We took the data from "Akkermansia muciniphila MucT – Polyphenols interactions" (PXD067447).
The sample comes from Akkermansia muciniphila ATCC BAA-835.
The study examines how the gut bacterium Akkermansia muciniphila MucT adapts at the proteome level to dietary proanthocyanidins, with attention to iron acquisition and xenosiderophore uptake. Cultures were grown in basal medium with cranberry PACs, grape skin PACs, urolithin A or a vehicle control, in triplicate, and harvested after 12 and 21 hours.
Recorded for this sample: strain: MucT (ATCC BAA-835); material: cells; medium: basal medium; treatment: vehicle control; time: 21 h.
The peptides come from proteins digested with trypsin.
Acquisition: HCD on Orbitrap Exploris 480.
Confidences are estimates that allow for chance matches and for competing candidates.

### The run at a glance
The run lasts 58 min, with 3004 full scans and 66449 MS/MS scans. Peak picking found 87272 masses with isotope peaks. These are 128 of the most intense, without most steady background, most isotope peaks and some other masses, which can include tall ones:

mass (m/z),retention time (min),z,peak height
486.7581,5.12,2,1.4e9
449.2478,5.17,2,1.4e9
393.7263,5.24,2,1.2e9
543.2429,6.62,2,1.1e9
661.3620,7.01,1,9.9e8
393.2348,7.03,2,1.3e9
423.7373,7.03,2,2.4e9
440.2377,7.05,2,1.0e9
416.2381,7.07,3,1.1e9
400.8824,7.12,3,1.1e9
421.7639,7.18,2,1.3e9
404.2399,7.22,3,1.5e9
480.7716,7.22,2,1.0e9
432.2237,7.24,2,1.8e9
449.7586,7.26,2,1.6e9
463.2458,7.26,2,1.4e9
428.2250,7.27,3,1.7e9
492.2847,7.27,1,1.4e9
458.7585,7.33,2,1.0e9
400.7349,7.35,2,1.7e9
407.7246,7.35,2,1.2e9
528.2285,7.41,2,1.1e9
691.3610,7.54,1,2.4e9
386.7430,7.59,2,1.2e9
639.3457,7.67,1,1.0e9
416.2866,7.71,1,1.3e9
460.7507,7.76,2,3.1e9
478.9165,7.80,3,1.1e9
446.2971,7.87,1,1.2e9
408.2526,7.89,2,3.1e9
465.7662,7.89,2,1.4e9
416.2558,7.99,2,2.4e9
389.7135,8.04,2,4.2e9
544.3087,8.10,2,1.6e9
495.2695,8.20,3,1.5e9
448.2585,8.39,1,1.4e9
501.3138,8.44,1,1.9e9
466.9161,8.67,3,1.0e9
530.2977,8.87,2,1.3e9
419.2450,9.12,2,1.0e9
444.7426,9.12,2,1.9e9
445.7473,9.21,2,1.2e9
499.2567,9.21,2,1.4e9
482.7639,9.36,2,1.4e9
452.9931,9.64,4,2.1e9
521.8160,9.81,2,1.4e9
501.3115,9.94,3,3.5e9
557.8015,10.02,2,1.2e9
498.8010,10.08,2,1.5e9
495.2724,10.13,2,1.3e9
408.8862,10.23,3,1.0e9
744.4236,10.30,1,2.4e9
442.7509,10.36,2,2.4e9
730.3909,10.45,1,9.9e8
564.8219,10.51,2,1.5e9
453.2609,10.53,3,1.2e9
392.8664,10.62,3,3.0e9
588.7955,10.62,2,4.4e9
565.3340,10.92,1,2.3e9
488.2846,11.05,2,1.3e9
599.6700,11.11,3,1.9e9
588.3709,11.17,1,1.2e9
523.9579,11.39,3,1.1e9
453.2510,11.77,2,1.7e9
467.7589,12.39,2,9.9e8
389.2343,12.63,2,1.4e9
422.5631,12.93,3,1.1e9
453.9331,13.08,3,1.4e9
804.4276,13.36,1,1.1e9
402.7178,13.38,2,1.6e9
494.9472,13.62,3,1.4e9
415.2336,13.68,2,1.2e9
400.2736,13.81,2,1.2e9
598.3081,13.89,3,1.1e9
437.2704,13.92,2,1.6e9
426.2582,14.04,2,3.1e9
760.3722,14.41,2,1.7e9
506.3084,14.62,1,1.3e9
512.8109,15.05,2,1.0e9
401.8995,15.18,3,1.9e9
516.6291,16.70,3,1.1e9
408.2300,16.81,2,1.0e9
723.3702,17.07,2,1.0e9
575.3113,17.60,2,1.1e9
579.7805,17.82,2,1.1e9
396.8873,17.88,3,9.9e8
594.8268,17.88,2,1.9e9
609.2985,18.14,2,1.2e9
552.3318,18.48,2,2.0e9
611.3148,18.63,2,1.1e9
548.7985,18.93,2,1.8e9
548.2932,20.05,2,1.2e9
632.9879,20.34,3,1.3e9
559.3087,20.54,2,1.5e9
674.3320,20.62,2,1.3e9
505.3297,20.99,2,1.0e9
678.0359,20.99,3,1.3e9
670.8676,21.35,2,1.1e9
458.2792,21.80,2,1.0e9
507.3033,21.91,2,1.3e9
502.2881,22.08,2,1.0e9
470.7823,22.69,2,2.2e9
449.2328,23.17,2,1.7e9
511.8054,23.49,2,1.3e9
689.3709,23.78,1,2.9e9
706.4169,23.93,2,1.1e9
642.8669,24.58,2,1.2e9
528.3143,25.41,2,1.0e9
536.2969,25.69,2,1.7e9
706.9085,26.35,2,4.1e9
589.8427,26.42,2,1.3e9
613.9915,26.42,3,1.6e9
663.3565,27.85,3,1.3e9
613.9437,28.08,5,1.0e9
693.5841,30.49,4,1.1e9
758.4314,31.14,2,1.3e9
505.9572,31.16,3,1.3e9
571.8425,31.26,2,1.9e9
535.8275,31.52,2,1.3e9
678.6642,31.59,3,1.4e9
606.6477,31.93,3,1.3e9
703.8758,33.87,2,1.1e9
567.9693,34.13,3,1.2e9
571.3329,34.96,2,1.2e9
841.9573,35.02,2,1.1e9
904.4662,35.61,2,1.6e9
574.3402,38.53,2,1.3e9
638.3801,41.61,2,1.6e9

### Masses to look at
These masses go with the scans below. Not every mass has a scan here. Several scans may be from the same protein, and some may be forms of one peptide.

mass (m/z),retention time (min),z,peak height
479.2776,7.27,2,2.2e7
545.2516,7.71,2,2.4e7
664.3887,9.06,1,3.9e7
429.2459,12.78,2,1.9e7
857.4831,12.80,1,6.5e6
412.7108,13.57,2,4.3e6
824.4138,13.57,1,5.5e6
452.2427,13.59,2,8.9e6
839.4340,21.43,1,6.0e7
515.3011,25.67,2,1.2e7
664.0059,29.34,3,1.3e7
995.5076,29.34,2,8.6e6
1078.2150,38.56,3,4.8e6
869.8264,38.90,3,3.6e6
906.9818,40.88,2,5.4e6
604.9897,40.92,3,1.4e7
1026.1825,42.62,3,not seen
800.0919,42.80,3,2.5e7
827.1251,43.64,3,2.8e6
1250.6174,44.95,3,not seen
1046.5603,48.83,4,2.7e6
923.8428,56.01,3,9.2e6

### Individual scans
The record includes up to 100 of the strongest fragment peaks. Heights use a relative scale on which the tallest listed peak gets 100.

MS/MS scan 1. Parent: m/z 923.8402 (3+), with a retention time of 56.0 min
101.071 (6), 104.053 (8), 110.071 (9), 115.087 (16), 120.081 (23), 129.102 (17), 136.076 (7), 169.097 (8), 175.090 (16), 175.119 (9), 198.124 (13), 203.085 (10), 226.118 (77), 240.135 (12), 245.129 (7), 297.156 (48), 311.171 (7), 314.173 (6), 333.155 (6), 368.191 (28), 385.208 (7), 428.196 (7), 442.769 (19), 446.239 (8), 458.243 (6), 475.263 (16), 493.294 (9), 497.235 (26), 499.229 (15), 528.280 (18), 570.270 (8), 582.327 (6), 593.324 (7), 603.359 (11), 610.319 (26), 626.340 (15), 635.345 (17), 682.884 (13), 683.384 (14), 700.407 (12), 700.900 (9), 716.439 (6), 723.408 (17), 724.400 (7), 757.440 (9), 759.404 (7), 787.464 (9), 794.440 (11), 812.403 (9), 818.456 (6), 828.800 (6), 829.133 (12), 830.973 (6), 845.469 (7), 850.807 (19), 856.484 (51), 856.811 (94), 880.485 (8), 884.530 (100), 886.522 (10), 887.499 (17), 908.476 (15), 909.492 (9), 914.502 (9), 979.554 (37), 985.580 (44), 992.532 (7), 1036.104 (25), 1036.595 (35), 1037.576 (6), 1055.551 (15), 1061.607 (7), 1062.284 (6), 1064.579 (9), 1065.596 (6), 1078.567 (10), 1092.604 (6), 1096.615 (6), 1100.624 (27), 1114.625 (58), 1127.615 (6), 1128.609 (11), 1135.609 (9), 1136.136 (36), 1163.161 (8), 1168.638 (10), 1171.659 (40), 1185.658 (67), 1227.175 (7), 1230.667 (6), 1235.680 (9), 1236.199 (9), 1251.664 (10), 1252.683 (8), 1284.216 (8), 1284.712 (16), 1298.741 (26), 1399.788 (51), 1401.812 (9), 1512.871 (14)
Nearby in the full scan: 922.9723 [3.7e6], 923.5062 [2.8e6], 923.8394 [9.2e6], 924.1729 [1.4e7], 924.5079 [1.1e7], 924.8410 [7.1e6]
Annotated peaks: 101.071: imm Q, 104.053: imm M, 120.081: imm F, 169.097: internal AP, 175.090: a2+, 175.119: y1+, 198.124: internal PQ-CO, 203.085: b2+, 226.118: internal PQ, 297.156: internal APQ, 314.173: internal AEL, 333.155: internal ANF, 368.191: internal APQA, 385.208: internal AAEL, 428.196: b4+, 442.769: y8++, 446.239: internal LANF, 458.243: y4-NH3+, 475.263: y4+, 493.294: y9++, 497.235: internal PQAAE, 499.229: b5+, 570.270: b6+, 593.324: y11++, 603.359: y5+, 610.319: internal PQAAEL, 700.407: y13++, 716.439: y6+, 812.403: b8+, 856.484: y24+++, 856.811: y24+++ iso1, 884.530: y8+, 887.499: y16++, 914.502: y17-NH3++, 979.554: y18++, 985.580: y9+, 1036.104: y19++, 1096.615: y10-H2O+, 1100.624: y20++, 1114.625: y10+, 1127.615: y21-NH3++, 1136.136: y21++, 1163.161: y22-NH3++, 1168.638: y11-NH3+, 1171.659: y22++, 1185.658: y11+, 1227.175: y23-NH3++, 1235.680: y23++, 1284.216: y24++, 1284.712: y24++ iso1, 1298.741: y12+, 1399.788: y13+, 1512.871: y14+
Candidate peptides:
#1 MAPQAAELLANFITLAETPALKTQAR (99%)
From: TPR repeat-containing protein (Amuc_0466, B2UNJ2)

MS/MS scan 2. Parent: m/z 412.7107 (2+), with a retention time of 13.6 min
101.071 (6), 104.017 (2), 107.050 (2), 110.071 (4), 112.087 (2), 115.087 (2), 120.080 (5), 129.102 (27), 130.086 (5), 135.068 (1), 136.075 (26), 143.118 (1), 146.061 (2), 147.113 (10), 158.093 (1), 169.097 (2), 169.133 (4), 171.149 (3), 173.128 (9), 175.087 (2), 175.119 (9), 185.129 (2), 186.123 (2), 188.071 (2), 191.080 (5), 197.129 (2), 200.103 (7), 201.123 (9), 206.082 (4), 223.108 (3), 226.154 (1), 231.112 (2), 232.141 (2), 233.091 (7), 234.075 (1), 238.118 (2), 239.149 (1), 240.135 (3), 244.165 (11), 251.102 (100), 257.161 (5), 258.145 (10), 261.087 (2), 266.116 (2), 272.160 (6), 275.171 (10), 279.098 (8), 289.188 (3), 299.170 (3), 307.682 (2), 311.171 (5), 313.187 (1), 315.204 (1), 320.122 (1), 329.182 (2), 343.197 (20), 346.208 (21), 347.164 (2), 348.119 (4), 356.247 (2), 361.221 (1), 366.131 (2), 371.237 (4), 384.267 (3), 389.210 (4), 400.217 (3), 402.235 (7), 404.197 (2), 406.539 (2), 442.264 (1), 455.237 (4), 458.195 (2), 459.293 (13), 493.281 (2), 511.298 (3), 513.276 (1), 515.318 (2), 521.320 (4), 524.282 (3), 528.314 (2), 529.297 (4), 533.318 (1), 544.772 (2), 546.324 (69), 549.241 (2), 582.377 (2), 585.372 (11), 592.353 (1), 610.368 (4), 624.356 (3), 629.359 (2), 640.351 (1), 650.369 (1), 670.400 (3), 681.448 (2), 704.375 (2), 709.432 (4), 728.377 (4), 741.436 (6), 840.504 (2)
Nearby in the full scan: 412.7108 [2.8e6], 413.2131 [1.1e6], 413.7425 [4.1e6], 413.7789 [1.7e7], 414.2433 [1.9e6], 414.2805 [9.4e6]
Annotated peaks: 101.071: imm Q, 129.102: y1-H2O+, 130.086: y1-NH3+, 136.075: imm Y, 147.113: y1+, 173.128: internal SL-CO, 185.129: internal LA, 200.103: internal AQ, 201.123: internal SL, 251.102: a2+, 257.161: y2-H2O+, 258.145: y2-NH3+, 261.087: b2-H2O+, 272.160: internal SLA, 275.171: y2+, 279.098: b2+, 313.187: internal LAQ, 329.182: y3-NH3+, 346.208: y3+, 348.119: b3-H2O+, 366.131: b3+, 400.217: internal SLAQ, 404.197: parent-NH3++, 442.264: y4-NH3+, 459.293: y4+, 528.314: y5-H2O+, 529.297: y5-NH3+, 546.324: y5+
Candidate peptides:
#1 DYSLAQK (99%)
From: TPR repeat-containing protein (Amuc_0466, B2UNJ2)
Likely also present: VVVRPASVVAGNKPVR, 4+, precursor 412.76. Ions: 175.119: y1+, 371.237: y3+, 670.400: y6+, 709.432: b7+, 741.436: y7+, 840.504: y8+

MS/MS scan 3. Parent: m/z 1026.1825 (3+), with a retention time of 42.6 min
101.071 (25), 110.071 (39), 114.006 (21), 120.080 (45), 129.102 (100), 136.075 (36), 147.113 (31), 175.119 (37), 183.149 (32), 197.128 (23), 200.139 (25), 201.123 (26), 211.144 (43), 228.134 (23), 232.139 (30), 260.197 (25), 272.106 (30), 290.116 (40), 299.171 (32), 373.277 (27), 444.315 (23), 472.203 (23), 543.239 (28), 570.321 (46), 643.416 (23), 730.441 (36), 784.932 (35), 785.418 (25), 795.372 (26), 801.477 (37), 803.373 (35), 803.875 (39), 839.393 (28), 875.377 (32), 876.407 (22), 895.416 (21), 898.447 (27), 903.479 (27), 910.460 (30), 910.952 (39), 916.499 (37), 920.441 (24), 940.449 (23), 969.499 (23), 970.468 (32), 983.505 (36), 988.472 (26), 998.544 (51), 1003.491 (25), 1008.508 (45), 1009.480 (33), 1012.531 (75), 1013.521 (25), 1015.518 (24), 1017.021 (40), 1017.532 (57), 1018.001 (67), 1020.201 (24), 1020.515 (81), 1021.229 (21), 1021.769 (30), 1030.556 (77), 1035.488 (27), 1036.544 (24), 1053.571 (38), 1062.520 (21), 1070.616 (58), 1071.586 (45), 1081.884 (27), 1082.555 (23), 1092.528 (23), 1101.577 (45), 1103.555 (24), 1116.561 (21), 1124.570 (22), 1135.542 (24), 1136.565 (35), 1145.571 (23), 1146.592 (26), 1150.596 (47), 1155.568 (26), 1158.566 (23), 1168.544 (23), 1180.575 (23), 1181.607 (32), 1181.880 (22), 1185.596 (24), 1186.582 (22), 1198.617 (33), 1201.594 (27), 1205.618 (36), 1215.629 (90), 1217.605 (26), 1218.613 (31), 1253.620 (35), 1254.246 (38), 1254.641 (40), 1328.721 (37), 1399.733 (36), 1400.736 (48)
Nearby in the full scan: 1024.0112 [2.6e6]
Annotated peaks: 120.080: imm F, 129.102: y1-H2O+, 147.113: y1+, 260.197: y2+, 299.171: internal NAL, 373.277: y3+, 444.315: y4+, 472.203: b5-H2O+, 543.239: b6-H2O+, 643.416: y7+, 730.441: y8+, 801.477: y9+, 875.377: b9+, 916.499: y10+, 988.472: b10+, 1012.531: y11-H2O+, 1013.521: y11-NH3+, 1030.556: y11+, 1101.577: y12+, 1135.542: b11+, 1198.617: y13-NH3+, 1215.629: y13+, 1328.721: y14+, 1399.733: y15+, 1400.736: y15+ iso1
Candidate peptides:
#1 ASETTAENALFNENLAALNANDASGAAALIK picked at isotope +1 (95%)
From: TPR repeat-containing protein (Amuc_0466, B2UNJ2)

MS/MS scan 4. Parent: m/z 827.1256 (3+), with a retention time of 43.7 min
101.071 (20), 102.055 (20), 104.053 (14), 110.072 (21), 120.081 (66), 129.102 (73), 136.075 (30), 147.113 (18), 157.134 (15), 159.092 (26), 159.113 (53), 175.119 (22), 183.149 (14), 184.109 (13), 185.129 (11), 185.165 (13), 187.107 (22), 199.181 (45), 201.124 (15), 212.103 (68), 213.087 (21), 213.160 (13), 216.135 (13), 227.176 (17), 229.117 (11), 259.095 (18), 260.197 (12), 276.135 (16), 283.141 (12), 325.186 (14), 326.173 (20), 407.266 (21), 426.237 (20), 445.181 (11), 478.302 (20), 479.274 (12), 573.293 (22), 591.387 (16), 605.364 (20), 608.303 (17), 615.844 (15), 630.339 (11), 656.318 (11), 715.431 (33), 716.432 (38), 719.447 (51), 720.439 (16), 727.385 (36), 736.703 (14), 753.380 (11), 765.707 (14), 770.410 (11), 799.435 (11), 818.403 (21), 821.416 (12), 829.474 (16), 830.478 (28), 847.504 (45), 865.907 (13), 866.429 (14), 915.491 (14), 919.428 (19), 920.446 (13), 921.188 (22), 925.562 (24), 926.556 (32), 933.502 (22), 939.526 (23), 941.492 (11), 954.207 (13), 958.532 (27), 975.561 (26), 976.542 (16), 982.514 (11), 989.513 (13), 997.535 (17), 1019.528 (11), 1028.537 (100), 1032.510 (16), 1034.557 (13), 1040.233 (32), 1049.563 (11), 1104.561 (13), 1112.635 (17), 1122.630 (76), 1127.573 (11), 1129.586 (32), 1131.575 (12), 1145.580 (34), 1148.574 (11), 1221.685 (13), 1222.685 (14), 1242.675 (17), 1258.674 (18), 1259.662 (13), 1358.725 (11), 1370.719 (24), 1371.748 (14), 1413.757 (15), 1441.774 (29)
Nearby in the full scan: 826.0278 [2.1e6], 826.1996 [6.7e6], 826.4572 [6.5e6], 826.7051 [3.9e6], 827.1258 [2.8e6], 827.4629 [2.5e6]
Annotated peaks: 101.071: imm Q, 120.081: imm F, 129.102: y1-H2O+, 136.075: imm Y, 147.113: y1+, 199.181: a2+, 227.176: b2+, 260.197: y2+, 326.173: internal PDL, 407.266: y3+, 478.302: y4+, 573.293: b11++, 591.387: y5+, 605.364: b5+, 719.447: y7+, 830.478: y8-NH3+, 847.504: y8+, 915.491: b9-H2O+, 933.502: b9+, 958.532: y9-NH3+, 975.561: y9+, 1019.528: y19++, 1028.537: b20-NH3++, 1122.630: y10+, 1127.573: b11-H2O+, 1145.580: b11+, 1221.685: y11+, 1222.685: y11+ iso1, 1258.674: b12+
Candidate peptides:
#1 LISKYPGSSPDLVFQQGALAFLK (99%)
From: TPR repeat-containing protein (Amuc_0466, B2UNJ2)

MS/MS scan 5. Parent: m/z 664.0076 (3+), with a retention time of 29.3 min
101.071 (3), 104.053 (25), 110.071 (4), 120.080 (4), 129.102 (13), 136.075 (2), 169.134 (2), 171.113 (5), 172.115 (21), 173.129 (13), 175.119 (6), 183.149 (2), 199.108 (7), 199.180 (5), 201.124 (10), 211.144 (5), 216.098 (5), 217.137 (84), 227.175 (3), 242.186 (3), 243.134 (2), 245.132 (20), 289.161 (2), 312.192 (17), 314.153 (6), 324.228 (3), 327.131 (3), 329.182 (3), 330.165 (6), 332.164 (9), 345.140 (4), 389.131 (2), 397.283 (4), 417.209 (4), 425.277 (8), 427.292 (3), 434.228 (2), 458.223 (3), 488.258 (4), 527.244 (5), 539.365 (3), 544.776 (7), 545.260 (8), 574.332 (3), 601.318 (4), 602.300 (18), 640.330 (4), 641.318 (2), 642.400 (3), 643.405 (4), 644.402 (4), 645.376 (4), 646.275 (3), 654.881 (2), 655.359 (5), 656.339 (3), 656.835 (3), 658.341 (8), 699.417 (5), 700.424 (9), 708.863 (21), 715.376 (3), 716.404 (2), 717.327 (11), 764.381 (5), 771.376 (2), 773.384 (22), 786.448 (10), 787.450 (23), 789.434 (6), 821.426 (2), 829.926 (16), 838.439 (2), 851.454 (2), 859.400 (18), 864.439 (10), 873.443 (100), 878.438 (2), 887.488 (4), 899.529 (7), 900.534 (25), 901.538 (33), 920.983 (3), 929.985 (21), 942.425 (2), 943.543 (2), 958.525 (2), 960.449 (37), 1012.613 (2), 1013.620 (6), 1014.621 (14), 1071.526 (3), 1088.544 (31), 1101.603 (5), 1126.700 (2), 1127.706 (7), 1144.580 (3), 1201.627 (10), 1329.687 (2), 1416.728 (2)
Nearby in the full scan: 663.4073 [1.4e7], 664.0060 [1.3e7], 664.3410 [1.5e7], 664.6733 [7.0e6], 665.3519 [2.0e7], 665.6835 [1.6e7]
Annotated peaks: 101.071: imm Q, 104.053: imm M, 173.129: internal LS-CO, 175.119: y1+, 201.124: internal LS, 216.098: internal SQ, 217.137: a2+, 242.186: internal IK, 243.134: internal LE, 245.132: b2+, 289.161: y2+, 314.153: b3-H2O+, 327.131: internal ESQ-H2O, 329.182: internal SQI, 330.165: internal SLE, 332.164: b3+, 345.140: internal ESQ, 458.223: internal LESQ, 488.258: y4+, 544.776: y10++, 601.318: y11++, 602.300: y5+, 656.339: y12-H2O++, 656.835: y12-NH3++, 708.863: y13++, 717.327: y6+, 764.381: y14-H2O++, 771.376: b7-H2O+, 773.384: y14++, 829.926: y15++, 859.400: y8+, 864.439: y16-H2O++, 873.443: y16++, 920.983: y17-H2O++, 929.985: y17++, 960.449: y9+, 1071.526: y10-NH3+, 1088.544: y10+, 1201.627: y11+, 1329.687: y12+, 1416.728: y13+
Candidate peptides:
#1 MLSLESQIKTAADNAQNR (99%)
From: NADH-quinone oxidoreductase subunit C (nuoC, B2UPT7)

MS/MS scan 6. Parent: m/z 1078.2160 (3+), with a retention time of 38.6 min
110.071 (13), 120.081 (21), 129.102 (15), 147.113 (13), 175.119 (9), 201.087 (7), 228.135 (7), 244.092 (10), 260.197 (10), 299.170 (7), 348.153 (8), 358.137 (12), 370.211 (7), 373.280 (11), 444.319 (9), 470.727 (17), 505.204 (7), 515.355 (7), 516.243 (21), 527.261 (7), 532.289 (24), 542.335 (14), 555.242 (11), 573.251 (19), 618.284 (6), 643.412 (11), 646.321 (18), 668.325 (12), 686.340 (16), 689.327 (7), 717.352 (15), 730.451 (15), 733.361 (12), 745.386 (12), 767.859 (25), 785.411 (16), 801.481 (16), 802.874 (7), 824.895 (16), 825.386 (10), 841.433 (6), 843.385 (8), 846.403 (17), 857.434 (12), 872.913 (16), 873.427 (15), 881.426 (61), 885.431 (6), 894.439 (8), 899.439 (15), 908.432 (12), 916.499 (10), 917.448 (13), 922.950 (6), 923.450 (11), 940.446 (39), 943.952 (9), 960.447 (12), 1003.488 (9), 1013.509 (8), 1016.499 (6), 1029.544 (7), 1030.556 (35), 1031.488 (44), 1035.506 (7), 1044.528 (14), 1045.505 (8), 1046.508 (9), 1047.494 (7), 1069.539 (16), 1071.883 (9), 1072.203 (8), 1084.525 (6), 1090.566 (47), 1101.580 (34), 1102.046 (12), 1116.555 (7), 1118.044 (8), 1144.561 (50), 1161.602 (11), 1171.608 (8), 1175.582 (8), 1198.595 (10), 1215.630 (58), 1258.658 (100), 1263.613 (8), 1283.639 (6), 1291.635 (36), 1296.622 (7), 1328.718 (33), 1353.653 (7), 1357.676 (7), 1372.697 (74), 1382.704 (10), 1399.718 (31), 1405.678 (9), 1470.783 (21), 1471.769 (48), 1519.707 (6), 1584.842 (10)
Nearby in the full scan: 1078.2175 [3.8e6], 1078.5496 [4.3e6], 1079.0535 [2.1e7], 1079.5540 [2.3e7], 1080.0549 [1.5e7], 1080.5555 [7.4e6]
Annotated peaks: 120.081: imm F, 129.102: y1-H2O+, 147.113: y1+, 201.087: internal AE, 228.135: internal NL, 244.092: internal EN, 260.197: y2+, 299.170: internal NAL, 358.137: internal NEN, 370.211: internal NLAA, 373.280: y3+, 444.319: y4+, 505.204: internal FNEN, 515.355: y5+, 516.243: b10++, 527.261: b5-H2O+, 643.412: y7+, 646.321: b6+, 717.352: b7+, 730.451: y8+, 767.859: b14++, 801.481: y9+, 824.895: b15++, 846.403: b8+, 872.913: b16-NH3++, 881.426: b16++, 908.432: b17-NH3++, 916.499: y10+, 943.952: b18-NH3++, 960.447: b9+, 1003.488: a10+, 1013.509: y11-NH3+, 1030.556: y11+, 1031.488: b10+, 1044.528: y21++, 1071.883: parent-H2O+++, 1072.203: parent-NH3+++, 1101.580: y12+, 1144.561: b11+, 1198.595: y13-NH3+, 1215.630: y13+, 1291.635: b12+, 1328.718: y14+, 1382.704: y15-NH3+, 1405.678: b13+, 1470.783: y16+
Candidate peptides:
#1 RASETTAENALFNENLAALNANDASGAAALIK picked at isotope +1 (99%)
From: TPR repeat-containing protein (Amuc_0466, B2UNJ2)

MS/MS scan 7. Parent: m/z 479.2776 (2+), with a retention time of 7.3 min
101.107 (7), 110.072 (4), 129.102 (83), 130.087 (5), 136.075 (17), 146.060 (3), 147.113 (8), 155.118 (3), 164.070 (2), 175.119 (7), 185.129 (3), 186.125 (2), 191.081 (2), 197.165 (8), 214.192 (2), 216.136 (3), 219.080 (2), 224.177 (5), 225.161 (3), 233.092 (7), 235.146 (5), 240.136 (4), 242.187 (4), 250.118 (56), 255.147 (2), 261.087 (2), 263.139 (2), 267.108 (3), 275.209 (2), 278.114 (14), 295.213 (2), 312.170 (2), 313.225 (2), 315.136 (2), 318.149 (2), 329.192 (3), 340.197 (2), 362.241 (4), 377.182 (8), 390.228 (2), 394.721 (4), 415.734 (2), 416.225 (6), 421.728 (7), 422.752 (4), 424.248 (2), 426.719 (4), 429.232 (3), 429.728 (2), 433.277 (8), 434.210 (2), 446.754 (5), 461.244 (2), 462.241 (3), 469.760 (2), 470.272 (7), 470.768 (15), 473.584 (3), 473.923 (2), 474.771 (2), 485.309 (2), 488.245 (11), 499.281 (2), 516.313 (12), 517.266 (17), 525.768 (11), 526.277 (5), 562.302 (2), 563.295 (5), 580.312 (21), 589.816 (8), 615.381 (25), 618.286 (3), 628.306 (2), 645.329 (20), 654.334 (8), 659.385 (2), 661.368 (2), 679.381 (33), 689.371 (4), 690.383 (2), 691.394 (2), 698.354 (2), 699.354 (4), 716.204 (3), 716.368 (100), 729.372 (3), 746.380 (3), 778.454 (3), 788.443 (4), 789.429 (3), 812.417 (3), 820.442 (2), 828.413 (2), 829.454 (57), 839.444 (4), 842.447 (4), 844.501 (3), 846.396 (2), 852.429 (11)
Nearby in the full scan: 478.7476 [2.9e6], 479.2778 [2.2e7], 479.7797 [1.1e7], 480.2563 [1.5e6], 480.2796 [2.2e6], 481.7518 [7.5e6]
Annotated peaks: 101.107: a1+, 175.119: y1+, 214.192: a2+, 224.177: b2-H2O+, 225.161: b2-NH3+, 242.187: b2+, 255.147: y2-NH3+, 295.213: b3-H2O+, 312.170: y3-NH3+, 313.225: b3+, 329.192: y3+, 416.225: y4+, 424.248: b4-NH3+, 470.272: parent-H2O++, 470.768: parent-NH3++, 517.266: y5+, 628.306: y6-NH3+, 645.329: y6+, 698.354: y7-H2O+, 716.368: y7+, 812.417: y8-NH3+, 829.454: y8+
Candidate peptides:
#1 KLAQTSGPR (99%)
From: TPR repeat-containing protein (Amuc_0466, B2UNJ2)

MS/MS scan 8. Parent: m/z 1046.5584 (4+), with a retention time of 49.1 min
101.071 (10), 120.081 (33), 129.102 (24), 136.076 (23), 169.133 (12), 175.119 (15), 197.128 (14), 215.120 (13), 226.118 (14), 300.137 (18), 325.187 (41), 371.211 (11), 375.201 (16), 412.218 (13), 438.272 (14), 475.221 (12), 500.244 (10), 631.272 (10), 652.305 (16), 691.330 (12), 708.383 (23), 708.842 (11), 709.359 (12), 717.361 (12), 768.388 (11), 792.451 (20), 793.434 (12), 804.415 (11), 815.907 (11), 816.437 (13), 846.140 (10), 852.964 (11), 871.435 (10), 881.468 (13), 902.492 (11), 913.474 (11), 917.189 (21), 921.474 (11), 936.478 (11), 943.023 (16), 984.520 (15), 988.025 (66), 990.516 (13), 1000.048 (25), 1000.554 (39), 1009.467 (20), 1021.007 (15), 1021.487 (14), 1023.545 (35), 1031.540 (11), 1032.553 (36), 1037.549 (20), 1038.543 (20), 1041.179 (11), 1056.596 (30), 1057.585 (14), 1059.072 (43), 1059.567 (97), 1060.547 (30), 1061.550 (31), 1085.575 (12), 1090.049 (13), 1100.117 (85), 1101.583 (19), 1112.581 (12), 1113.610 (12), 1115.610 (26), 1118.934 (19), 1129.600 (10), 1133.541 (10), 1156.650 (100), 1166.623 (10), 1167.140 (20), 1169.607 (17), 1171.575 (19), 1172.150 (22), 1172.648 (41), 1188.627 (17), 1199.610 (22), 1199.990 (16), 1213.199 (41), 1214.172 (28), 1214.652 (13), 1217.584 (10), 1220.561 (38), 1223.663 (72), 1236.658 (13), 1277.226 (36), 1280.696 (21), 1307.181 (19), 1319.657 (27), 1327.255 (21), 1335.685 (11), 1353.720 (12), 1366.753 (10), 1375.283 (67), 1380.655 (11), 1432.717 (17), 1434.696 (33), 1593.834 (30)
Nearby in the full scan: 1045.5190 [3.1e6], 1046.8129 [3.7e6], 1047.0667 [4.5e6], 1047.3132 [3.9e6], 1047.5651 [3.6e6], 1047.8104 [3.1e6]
Annotated peaks: 101.071: imm Q, 136.076: imm Y, 175.119: y1+, 325.187: internal PVQ, 375.201: y3+, 438.272: internal LPVQ, 631.272: b6+, 652.305: b12-H2O++, 708.842: b13-H2O++, 815.907: b15++, 871.435: b16-NH3++, 917.189: y24+++, 936.478: b17++, 943.023: y16++, 984.520: b18-NH3++, 1000.048: y17++, 1000.554: y17++ iso1, 1009.467: b9+, 1056.596: y18++, 1100.117: y19++, 1112.581: y9-NH3+, 1129.600: y9+, 1156.650: y20++, 1213.199: y21++, 1277.226: y22++, 1366.753: y24-NH3++, 1375.283: y24++, 1434.696: b13+
Candidate peptides:
#1 MAEEGLSKYPQSLPVQILSLNTITVLLDKNRLQDAER (90%)
From: TPR repeat-containing protein (Amuc_0466, B2UNJ2)
Likely also present: GSVQQPVDIGQYLPFFAAR, 2+, precursor 1047.05. Ions: 500.244: b5+, 708.383: y6+, 1169.607: y10+, 1593.834: y14+

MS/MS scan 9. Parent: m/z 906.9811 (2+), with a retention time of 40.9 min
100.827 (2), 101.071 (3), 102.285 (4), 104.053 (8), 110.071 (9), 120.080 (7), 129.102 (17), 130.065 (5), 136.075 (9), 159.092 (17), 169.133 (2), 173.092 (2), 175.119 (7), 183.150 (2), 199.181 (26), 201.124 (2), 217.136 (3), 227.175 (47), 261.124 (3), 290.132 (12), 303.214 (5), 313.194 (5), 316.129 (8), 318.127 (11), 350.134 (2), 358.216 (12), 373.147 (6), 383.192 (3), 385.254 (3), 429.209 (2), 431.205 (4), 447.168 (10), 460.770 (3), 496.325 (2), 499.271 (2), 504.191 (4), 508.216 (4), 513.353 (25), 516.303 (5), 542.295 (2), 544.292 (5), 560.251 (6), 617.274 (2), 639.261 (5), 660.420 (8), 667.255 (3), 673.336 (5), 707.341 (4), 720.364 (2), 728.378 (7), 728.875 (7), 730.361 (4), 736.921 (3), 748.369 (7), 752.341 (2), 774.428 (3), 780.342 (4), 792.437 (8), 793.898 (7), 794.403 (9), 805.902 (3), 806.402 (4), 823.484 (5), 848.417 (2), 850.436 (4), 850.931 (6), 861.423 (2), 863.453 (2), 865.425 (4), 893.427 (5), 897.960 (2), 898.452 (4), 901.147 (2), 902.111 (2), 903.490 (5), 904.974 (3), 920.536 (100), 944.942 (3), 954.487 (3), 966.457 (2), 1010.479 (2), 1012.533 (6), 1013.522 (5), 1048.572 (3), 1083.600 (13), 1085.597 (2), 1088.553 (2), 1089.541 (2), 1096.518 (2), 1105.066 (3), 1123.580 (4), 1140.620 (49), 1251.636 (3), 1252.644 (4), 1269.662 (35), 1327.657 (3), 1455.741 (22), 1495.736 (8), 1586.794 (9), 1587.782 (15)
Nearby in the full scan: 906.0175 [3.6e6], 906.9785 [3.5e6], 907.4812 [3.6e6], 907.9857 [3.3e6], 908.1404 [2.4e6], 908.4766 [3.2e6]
Annotated peaks: 104.053: imm M, 120.080: imm F, 129.102: y1-H2O+, 136.075: imm Y, 159.092: imm W, 199.181: a2+, 227.175: b2+, 261.124: internal YP, 290.132: internal MW-CO, 303.214: y2+, 316.129: internal WE, 318.127: internal MW, 350.134: internal EGY, 358.216: b3+, 447.168: internal MWE, 460.770: y7++, 496.325: y4-NH3+, 504.191: internal MWEG, 513.353: y4+, 516.303: a4+, 544.292: b4+, 560.251: internal LMWE, 660.420: y5+, 673.336: b5+, 728.378: y11++, 728.875: y11++ iso1, 730.361: b6+, 774.428: internal PYFPLR, 793.898: y12++, 794.403: y12++ iso1, 823.484: y6+, 850.436: y13++, 850.931: y13++ iso1, 865.425: a7+, 893.427: b7+, 920.536: y7+, 1083.600: y8+, 1123.580: y9-NH3+, 1140.620: y9+, 1252.644: y10-NH3+, 1269.662: y10+, 1455.741: y11+, 1586.794: y12+
Candidate peptides:
#1 ILMWEGYPYFPLRK (99%)
From: NADH-quinone oxidoreductase subunit C (nuoC, B2UPT7)

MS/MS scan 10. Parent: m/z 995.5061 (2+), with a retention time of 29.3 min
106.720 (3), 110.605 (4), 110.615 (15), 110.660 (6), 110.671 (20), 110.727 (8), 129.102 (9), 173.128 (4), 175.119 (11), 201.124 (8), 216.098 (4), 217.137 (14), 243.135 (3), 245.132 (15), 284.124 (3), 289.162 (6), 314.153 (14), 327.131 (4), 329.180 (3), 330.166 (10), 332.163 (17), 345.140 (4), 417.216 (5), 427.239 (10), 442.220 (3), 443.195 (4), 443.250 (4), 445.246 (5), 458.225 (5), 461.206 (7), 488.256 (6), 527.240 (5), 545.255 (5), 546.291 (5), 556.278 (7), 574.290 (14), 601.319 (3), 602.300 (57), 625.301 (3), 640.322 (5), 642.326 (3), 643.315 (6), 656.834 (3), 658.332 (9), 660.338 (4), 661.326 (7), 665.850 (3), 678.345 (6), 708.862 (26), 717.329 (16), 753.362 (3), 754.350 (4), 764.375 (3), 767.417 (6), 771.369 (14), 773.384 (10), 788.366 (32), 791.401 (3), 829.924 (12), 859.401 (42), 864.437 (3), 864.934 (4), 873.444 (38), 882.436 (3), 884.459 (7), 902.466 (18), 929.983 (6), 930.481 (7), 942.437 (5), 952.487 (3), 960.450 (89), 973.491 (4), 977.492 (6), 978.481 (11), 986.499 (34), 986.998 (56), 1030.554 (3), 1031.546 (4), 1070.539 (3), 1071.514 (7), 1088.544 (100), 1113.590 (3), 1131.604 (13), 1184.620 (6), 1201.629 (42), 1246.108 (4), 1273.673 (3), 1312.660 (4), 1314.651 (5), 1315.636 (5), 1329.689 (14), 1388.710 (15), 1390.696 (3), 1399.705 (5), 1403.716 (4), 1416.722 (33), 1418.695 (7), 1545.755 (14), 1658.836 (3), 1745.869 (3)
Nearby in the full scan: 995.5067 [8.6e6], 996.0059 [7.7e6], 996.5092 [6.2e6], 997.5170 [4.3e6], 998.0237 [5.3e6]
The same neutral mass as scan 5, at another charge and at about the same time. The peaks in common include that scan's y11++, y12+, y13+, y13++, y14++, y15++, y16++ and y17++.
Annotated peaks: 173.128: internal LS-CO, 175.119: y1+, 201.124: internal LS, 216.098: internal SQ, 217.137: a2+, 243.135: internal LE, 245.132: b2+, 289.162: y2+, 314.153: b3-H2O+, 327.131: internal ESQ-H2O, 329.180: internal SQI, 330.166: internal SLE, 332.163: b3+, 345.140: internal ESQ, 417.216: y3+, 427.239: b4-H2O+, 443.250: internal LSLE, 445.246: b4+, 458.225: internal LESQ, 488.256: y4+, 546.291: a5+, 556.278: b5-H2O+, 574.290: b5+, 601.319: y11++, 602.300: y5+, 643.315: b6-H2O+, 656.834: y12-NH3++, 661.326: b6+, 708.862: y13++, 717.329: y6+, 764.375: y14-H2O++, 771.369: b7-H2O+, 773.384: y14++, 788.366: y7+, 829.924: y15++, 859.401: y8+, 864.437: y16-H2O++, 864.934: y16-NH3++, 873.444: y16++, 884.459: b8-H2O+, 902.466: b8+, 929.983: y17++, 930.481: y17++ iso1, 942.437: y9-H2O+, 960.450: y9+, 986.499: parent-H2O++, 986.998: parent-NH3++, 1030.554: b9+, 1070.539: y10-H2O+, 1071.514: y10-NH3+, 1088.544: y10+, 1113.590: b10-H2O+, 1131.604: b10+, 1184.620: b11-H2O+, 1201.629: y11+, 1273.673: b12+, 1312.660: y12-NH3+, 1329.689: y12+, 1388.710: b13+, 1399.705: y13-NH3+, 1416.722: y13+, 1545.755: y14+, 1658.836: y15+, 1745.869: y16+
Candidate peptides:
#1 MLSLESQIKTAADNAQNR (99%)
From: NADH-quinone oxidoreductase subunit C (nuoC, B2UPT7)

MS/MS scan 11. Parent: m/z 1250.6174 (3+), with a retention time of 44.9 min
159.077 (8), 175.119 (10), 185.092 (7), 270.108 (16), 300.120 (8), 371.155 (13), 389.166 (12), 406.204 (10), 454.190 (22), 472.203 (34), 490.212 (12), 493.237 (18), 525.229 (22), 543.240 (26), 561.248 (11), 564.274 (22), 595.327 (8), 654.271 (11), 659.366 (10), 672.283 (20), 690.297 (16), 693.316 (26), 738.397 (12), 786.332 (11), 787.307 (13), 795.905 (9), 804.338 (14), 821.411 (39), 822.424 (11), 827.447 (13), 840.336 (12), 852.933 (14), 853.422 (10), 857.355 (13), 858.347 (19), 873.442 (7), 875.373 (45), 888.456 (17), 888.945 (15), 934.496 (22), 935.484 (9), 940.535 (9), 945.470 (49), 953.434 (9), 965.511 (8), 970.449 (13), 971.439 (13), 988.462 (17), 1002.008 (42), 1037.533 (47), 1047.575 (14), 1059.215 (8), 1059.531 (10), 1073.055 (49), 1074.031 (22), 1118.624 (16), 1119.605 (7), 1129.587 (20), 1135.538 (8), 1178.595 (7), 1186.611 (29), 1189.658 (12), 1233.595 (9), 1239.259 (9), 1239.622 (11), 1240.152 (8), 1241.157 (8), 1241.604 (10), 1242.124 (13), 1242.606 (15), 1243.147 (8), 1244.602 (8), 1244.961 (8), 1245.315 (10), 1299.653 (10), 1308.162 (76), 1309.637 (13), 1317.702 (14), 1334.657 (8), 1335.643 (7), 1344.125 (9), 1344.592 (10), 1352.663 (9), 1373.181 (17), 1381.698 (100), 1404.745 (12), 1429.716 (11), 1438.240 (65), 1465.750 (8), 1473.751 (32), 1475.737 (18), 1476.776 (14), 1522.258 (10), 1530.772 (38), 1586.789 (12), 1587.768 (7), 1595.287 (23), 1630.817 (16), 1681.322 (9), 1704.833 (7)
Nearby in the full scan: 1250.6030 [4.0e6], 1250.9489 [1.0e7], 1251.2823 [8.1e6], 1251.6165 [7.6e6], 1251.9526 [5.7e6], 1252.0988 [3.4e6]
Annotated peaks: 159.077: b2+, 175.119: y1+, 270.108: b3-H2O+, 371.155: b4-H2O+, 389.166: b4+, 406.204: y4+, 472.203: b5-H2O+, 490.212: b5+, 493.237: y5+, 543.240: b6-H2O+, 561.248: b6+, 564.274: y6+, 595.327: y12++, 659.366: y14++, 672.283: b7-H2O+, 690.297: b7+, 693.316: y7+, 738.397: y16++, 786.332: b8-H2O+, 787.307: b8-NH3+, 795.905: y17++, 804.338: b8+, 821.411: y8+, 852.933: y18++, 857.355: b9-H2O+, 858.347: b9-NH3+, 875.373: b9+, 888.456: y19++, 934.496: y9+, 945.470: y20++, 970.449: b10-H2O+, 971.439: b10-NH3+, 988.462: b10+, 1002.008: y21++, 1037.533: y22++, 1047.575: y10+, 1073.055: y23++, 1118.624: y11+, 1129.587: y24++, 1135.538: b11+, 1186.611: y25++, 1189.658: y12+, 1242.124: y26-H2O++, 1242.606: y26-NH3++, 1244.602: parent-H2O+++, 1244.961: parent-NH3+++, 1299.653: y27-NH3++, 1308.162: y27++, 1317.702: y14+, 1373.181: y28-NH3++, 1381.698: y28++, 1404.745: y15+, 1429.716: y29-NH3++, 1438.240: y29++, 1473.751: y30++, 1522.258: y31-NH3++, 1530.772: y31++, 1586.789: y32-NH3++, 1595.287: y32++, 1630.817: y33++, 1681.322: y34++, 1704.833: y18+
Candidate peptides:
#1 ASETTAENALFNENLAALNANDASGAAALIKEASGSSR (99%)
From: TPR repeat-containing protein (Amuc_0466, B2UNJ2)

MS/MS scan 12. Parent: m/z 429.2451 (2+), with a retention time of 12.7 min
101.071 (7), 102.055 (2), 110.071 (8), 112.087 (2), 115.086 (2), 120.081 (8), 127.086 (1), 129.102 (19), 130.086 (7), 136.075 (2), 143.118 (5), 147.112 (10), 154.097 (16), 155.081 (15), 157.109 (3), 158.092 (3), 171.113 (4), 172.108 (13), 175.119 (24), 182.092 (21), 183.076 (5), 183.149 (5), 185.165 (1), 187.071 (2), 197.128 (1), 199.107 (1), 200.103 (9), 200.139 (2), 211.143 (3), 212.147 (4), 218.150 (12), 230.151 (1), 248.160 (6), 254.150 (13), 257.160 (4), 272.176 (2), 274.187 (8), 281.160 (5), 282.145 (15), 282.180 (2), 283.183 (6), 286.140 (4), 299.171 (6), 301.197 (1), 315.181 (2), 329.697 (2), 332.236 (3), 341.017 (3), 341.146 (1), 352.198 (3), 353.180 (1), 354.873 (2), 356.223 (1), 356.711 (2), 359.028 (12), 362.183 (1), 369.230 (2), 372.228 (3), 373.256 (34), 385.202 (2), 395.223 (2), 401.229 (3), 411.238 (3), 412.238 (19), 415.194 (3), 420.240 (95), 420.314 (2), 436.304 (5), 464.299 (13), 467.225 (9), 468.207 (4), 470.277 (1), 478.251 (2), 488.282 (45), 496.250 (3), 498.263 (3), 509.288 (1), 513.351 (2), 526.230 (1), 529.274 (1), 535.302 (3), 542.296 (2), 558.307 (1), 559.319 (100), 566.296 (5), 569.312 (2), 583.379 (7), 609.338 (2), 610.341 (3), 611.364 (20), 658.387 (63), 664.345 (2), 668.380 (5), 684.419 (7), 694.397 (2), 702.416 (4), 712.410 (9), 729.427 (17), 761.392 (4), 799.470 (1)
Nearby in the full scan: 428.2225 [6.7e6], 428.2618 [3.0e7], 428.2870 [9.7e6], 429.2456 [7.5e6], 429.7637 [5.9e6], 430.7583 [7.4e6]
Annotated peaks: 101.071: a1+, 112.087: imm R-NH3, 143.118: internal AV-CO, 157.109: y1-H2O+, 158.092: y1-NH3+, 171.113: internal AV, 172.108: a2+, 175.119: y1+, 182.092: b2-H2O+, 183.076: b2-NH3+, 187.071: internal AD, 200.103: b2+, 257.160: y2-NH3+, 274.187: y2+, 281.160: b3-H2O+, 282.145: b3-NH3+, 286.140: internal VAD, 299.171: b3+, 329.697: y6++, 352.198: b4-H2O+, 353.180: b4-NH3+, 373.256: y3+, 420.240: parent-H2O++, 467.225: b5-H2O+, 468.207: b5-NH3+, 470.277: y4-H2O+, 488.282: y4+, 542.296: y5-NH3+, 559.319: y5+, 566.296: b6-H2O+, 658.387: y6+, 729.427: y7+
Candidate peptides:
#1 QAVADVVR (99%)
From: NADH-quinone oxidoreductase subunit C (nuoC, B2UPT7)
Likely also present: RPPIFTK, 2+, precursor 429.76. Ions: 147.112: y1+, 248.160: y2+, 464.299: b4+, 611.364: b5+, 702.416: y6+, 712.410: b6+

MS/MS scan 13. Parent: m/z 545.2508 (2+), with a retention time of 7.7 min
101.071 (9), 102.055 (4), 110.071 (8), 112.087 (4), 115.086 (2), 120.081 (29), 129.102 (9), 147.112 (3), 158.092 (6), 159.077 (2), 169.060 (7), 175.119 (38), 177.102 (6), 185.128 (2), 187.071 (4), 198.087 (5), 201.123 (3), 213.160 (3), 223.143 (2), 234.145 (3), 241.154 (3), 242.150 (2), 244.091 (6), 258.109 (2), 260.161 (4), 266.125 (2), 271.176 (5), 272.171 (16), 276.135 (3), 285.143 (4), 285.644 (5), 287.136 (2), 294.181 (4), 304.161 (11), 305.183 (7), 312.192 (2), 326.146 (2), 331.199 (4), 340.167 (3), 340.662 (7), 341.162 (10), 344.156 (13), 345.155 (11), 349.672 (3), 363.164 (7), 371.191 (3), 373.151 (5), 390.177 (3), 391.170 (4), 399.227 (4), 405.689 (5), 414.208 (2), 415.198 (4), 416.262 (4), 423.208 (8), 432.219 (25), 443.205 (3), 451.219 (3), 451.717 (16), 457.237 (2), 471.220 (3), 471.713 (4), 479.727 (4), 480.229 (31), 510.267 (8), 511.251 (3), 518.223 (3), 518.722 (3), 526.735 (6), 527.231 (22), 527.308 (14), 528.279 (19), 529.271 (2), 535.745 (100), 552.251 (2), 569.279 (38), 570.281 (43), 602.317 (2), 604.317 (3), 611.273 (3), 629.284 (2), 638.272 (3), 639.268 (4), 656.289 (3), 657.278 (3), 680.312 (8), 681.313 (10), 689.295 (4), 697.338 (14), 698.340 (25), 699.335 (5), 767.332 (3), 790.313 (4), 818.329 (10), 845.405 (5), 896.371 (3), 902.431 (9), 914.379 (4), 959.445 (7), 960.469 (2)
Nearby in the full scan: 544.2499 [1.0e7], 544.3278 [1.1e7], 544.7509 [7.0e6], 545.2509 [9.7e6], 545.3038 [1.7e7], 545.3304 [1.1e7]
Annotated peaks: no ion series assigned
Candidate peptides: no confident match

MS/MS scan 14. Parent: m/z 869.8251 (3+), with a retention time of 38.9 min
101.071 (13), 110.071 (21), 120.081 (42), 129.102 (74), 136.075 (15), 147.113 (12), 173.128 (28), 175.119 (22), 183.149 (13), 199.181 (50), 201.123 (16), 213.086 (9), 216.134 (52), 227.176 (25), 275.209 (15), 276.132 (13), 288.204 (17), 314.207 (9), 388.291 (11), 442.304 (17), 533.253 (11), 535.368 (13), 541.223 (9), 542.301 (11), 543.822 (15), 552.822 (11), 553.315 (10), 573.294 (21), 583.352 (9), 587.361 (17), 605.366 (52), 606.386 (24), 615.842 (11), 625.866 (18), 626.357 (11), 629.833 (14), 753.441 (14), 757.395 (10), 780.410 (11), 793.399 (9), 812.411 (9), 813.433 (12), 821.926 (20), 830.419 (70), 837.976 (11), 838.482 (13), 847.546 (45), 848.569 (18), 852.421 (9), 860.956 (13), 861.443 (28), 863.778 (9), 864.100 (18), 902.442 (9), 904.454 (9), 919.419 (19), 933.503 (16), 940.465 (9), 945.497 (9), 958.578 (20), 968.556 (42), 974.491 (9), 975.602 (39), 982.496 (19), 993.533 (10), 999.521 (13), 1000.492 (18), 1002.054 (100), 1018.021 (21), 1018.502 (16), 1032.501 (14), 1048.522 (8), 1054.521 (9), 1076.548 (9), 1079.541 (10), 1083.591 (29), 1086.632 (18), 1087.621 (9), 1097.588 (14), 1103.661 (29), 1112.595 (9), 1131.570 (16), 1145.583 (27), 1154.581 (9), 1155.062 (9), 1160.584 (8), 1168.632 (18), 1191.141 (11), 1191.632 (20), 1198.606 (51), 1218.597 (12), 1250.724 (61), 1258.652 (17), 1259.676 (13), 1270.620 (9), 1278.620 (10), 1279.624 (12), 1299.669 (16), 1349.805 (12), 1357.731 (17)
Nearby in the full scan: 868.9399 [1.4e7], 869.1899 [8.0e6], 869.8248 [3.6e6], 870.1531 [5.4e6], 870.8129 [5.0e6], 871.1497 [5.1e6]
Against scan 4, this peptide measures about 128.10 Da heavier. The peaks in common include scan 4's b2+, b5+, b9+, b11+, b11++, b12+ and y1+. Shifted by that mass: that scan's y2+ to 388.291 (y3+ here), y3+ to 535.368 (y4+ here), y4+ to 606.386 (y5+ here), y7+ to 847.546 (y8+ here), y8+ to 975.602 (y9+ here).
Annotated peaks: 101.071: imm Q, 120.081: imm F, 129.102: y1-H2O+, 136.075: imm Y, 147.113: y1+, 173.128: internal IS-CO, 199.181: a2+, 201.123: internal IS, 213.086: internal PD, 216.134: internal SK, 227.176: b2+, 275.209: y2+, 276.132: internal FQ, 314.207: b3+, 388.291: y3+, 442.304: b4+, 535.368: y4+, 541.223: internal PGSSPD, 543.822: y10-NH3++, 573.294: b11++, 587.361: b5-H2O+, 605.366: b5+, 606.386: y5+, 625.866: y11++, 629.833: b12++, 837.976: y15++, 838.482: y15++ iso1, 847.546: y8+, 933.503: b9+, 958.578: y9-NH3+, 975.602: y9+, 993.533: y19-NH3++, 1002.054: y19++, 1083.591: y20++, 1086.632: y10-NH3+, 1103.661: y10+, 1145.583: b11+, 1191.141: y22++, 1250.724: y11+, 1258.652: b12+, 1349.805: y12+, 1357.731: b13+
Candidate peptides:
#1 LISKYPGSSPDLVFQQGALAFLKK (99%)
From: TPR repeat-containing protein (Amuc_0466, B2UNJ2)
Likely also present: VRVLDGIKMEAVMAEPDAVNALIR, 3+, precursor 870.81. Ions: 175.119: y1+, 288.204: y2+, 583.352: b5+, 968.556: y9+, 1097.588: y10+, 1168.632: y11+, 1299.669: y12+

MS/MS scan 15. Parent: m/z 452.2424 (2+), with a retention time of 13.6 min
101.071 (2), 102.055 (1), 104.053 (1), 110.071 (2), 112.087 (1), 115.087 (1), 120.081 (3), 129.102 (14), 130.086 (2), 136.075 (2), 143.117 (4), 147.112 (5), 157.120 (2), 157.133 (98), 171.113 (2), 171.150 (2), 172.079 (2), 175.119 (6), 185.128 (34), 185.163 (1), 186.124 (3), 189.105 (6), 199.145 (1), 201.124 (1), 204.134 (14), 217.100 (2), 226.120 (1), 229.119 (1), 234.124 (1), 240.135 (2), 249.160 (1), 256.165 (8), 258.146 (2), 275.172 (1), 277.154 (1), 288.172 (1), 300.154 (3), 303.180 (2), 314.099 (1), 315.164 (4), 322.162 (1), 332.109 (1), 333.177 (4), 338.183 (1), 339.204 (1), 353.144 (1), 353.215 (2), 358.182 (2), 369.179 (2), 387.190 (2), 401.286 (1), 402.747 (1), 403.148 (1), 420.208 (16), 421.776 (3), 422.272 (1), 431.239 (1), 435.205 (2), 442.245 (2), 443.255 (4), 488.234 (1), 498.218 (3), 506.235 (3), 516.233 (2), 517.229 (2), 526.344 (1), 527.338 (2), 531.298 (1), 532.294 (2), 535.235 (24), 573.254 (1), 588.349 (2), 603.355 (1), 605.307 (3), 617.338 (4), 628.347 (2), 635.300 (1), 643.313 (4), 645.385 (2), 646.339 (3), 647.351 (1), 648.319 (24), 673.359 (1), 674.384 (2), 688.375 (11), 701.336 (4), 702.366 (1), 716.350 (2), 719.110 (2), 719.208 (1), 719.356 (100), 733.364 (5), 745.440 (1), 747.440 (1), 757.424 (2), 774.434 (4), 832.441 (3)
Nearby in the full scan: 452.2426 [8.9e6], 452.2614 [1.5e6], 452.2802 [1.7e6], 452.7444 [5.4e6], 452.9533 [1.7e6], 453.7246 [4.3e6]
Annotated peaks: 102.055: imm E, 129.102: y1-H2O+, 130.086: y1-NH3+, 147.112: y1+, 157.133: a2+, 185.128: b2+, 186.124: y2-H2O+, 201.124: internal LD-CO, 204.134: y2+, 229.119: internal LD, 256.165: b3+, 300.154: internal ALD, 314.099: internal DSE-H2O, 315.164: y3-H2O+, 332.109: internal DSE, 333.177: y3+, 387.190: internal ALDS, 420.208: y4+, 517.229: y5-H2O+, 535.235: y5+, 648.319: y6+, 719.356: y7+, 832.441: y8+
Candidate peptides:
#1 AIALDSEGK (99%)
From: TPR repeat-containing protein (Amuc_0466, B2UNJ2)

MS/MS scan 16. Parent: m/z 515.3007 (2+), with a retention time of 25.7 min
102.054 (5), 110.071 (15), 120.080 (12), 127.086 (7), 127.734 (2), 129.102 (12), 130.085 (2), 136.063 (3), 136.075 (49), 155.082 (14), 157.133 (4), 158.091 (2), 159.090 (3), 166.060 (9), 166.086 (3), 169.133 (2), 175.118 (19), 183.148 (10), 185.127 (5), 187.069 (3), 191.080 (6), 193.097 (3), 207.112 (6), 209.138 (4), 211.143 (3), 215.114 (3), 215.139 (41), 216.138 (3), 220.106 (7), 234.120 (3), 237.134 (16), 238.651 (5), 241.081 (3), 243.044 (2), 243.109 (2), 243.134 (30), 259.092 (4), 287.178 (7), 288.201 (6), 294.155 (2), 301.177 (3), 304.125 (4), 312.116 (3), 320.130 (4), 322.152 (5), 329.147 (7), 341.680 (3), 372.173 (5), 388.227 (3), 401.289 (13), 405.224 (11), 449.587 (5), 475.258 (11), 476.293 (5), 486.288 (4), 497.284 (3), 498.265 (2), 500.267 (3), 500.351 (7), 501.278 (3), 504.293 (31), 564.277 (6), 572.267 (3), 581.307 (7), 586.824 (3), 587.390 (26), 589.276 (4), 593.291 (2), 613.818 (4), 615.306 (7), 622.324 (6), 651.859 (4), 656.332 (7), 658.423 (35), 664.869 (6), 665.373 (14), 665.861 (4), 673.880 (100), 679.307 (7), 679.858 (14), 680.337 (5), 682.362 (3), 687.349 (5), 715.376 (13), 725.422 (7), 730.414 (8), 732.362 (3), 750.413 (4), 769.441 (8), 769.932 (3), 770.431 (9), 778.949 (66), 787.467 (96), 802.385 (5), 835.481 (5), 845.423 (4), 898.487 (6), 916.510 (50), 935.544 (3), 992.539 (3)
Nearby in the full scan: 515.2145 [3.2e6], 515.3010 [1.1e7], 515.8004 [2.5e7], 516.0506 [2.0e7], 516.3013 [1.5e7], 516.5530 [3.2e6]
Annotated peaks: 102.054: imm E, 158.091: y1-NH3+, 175.118: y1+, 215.139: a2+, 243.134: b2+, 288.201: y2+, 372.173: b3+, 401.289: y3+, 500.351: y4+, 587.390: y5+, 658.423: y6+, 770.431: y7-NH3+, 787.467: y7+, 898.487: y8-H2O+, 916.510: y8+
Candidate peptides:
#1 IEEASVLLR (99%)
From: TPR repeat-containing protein (Amuc_0466, B2UNJ2)
Likely also present: VHGPIPLPTRIEKFSVNR, 4+, precursor 515.80. Ions: 237.134: b2+, 294.155: b3+, 388.227: y3+, 475.258: y4+, 504.293: b5+

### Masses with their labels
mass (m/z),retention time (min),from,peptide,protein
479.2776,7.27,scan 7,KLAQTSGPR,TPR repeat-containing protein (B2UNJ2)
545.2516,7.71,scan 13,no label,-
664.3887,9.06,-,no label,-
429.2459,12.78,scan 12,QAVADVVR,nuoC
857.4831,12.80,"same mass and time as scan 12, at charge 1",QAVADVVR,nuoC
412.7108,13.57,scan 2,DYSLAQK,TPR repeat-containing protein (B2UNJ2)
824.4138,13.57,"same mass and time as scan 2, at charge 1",DYSLAQK,TPR repeat-containing protein (B2UNJ2)
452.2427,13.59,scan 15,AIALDSEGK,TPR repeat-containing protein (B2UNJ2)
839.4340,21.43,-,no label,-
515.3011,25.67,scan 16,IEEASVLLR,TPR repeat-containing protein (B2UNJ2)
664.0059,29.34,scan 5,MLSLESQIKTAADNAQNR,nuoC
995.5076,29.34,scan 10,MLSLESQIKTAADNAQNR,nuoC
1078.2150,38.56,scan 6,RASETTAENALFNENLAALNANDASGAAALIK picked at isotope +1,TPR repeat-containing protein (B2UNJ2)
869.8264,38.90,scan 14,LISKYPGSSPDLVFQQGALAFLKK,TPR repeat-containing protein (B2UNJ2)
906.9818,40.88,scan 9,ILMWEGYPYFPLRK,nuoC
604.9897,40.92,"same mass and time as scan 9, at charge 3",ILMWEGYPYFPLRK,nuoC
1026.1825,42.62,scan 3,ASETTAENALFNENLAALNANDASGAAALIK picked at isotope +1,TPR repeat-containing protein (B2UNJ2)
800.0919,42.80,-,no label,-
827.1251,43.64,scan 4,LISKYPGSSPDLVFQQGALAFLK,TPR repeat-containing protein (B2UNJ2)
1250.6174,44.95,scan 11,ASETTAENALFNENLAALNANDASGAAALIKEASGSSR,TPR repeat-containing protein (B2UNJ2)
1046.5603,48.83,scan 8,MAEEGLSKYPQSLPVQILSLNTITVLLDKNRLQDAER,TPR repeat-containing protein (B2UNJ2)
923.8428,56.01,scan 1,MAPQAAELLANFITLAETPALKTQAR,TPR repeat-containing protein (B2UNJ2)

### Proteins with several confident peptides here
- Scans 1, 2, 3, 4, 6, 7, 8, 11, 14, 15 and 16: 11 peptides of TPR repeat-containing protein (Amuc_0466, B2UNJ2). These scans cover residues 382-449, 457-495, 512-537, 599-607, 689-697 and 836-844 of its 884 residues.
- Scans 5, 9, 10 and 12: 3 peptides of NADH-quinone oxidoreductase subunit C (nuoC, B2UPT7). These scans cover residues 1-18, 41-48 and 135-148 of its 194 residues.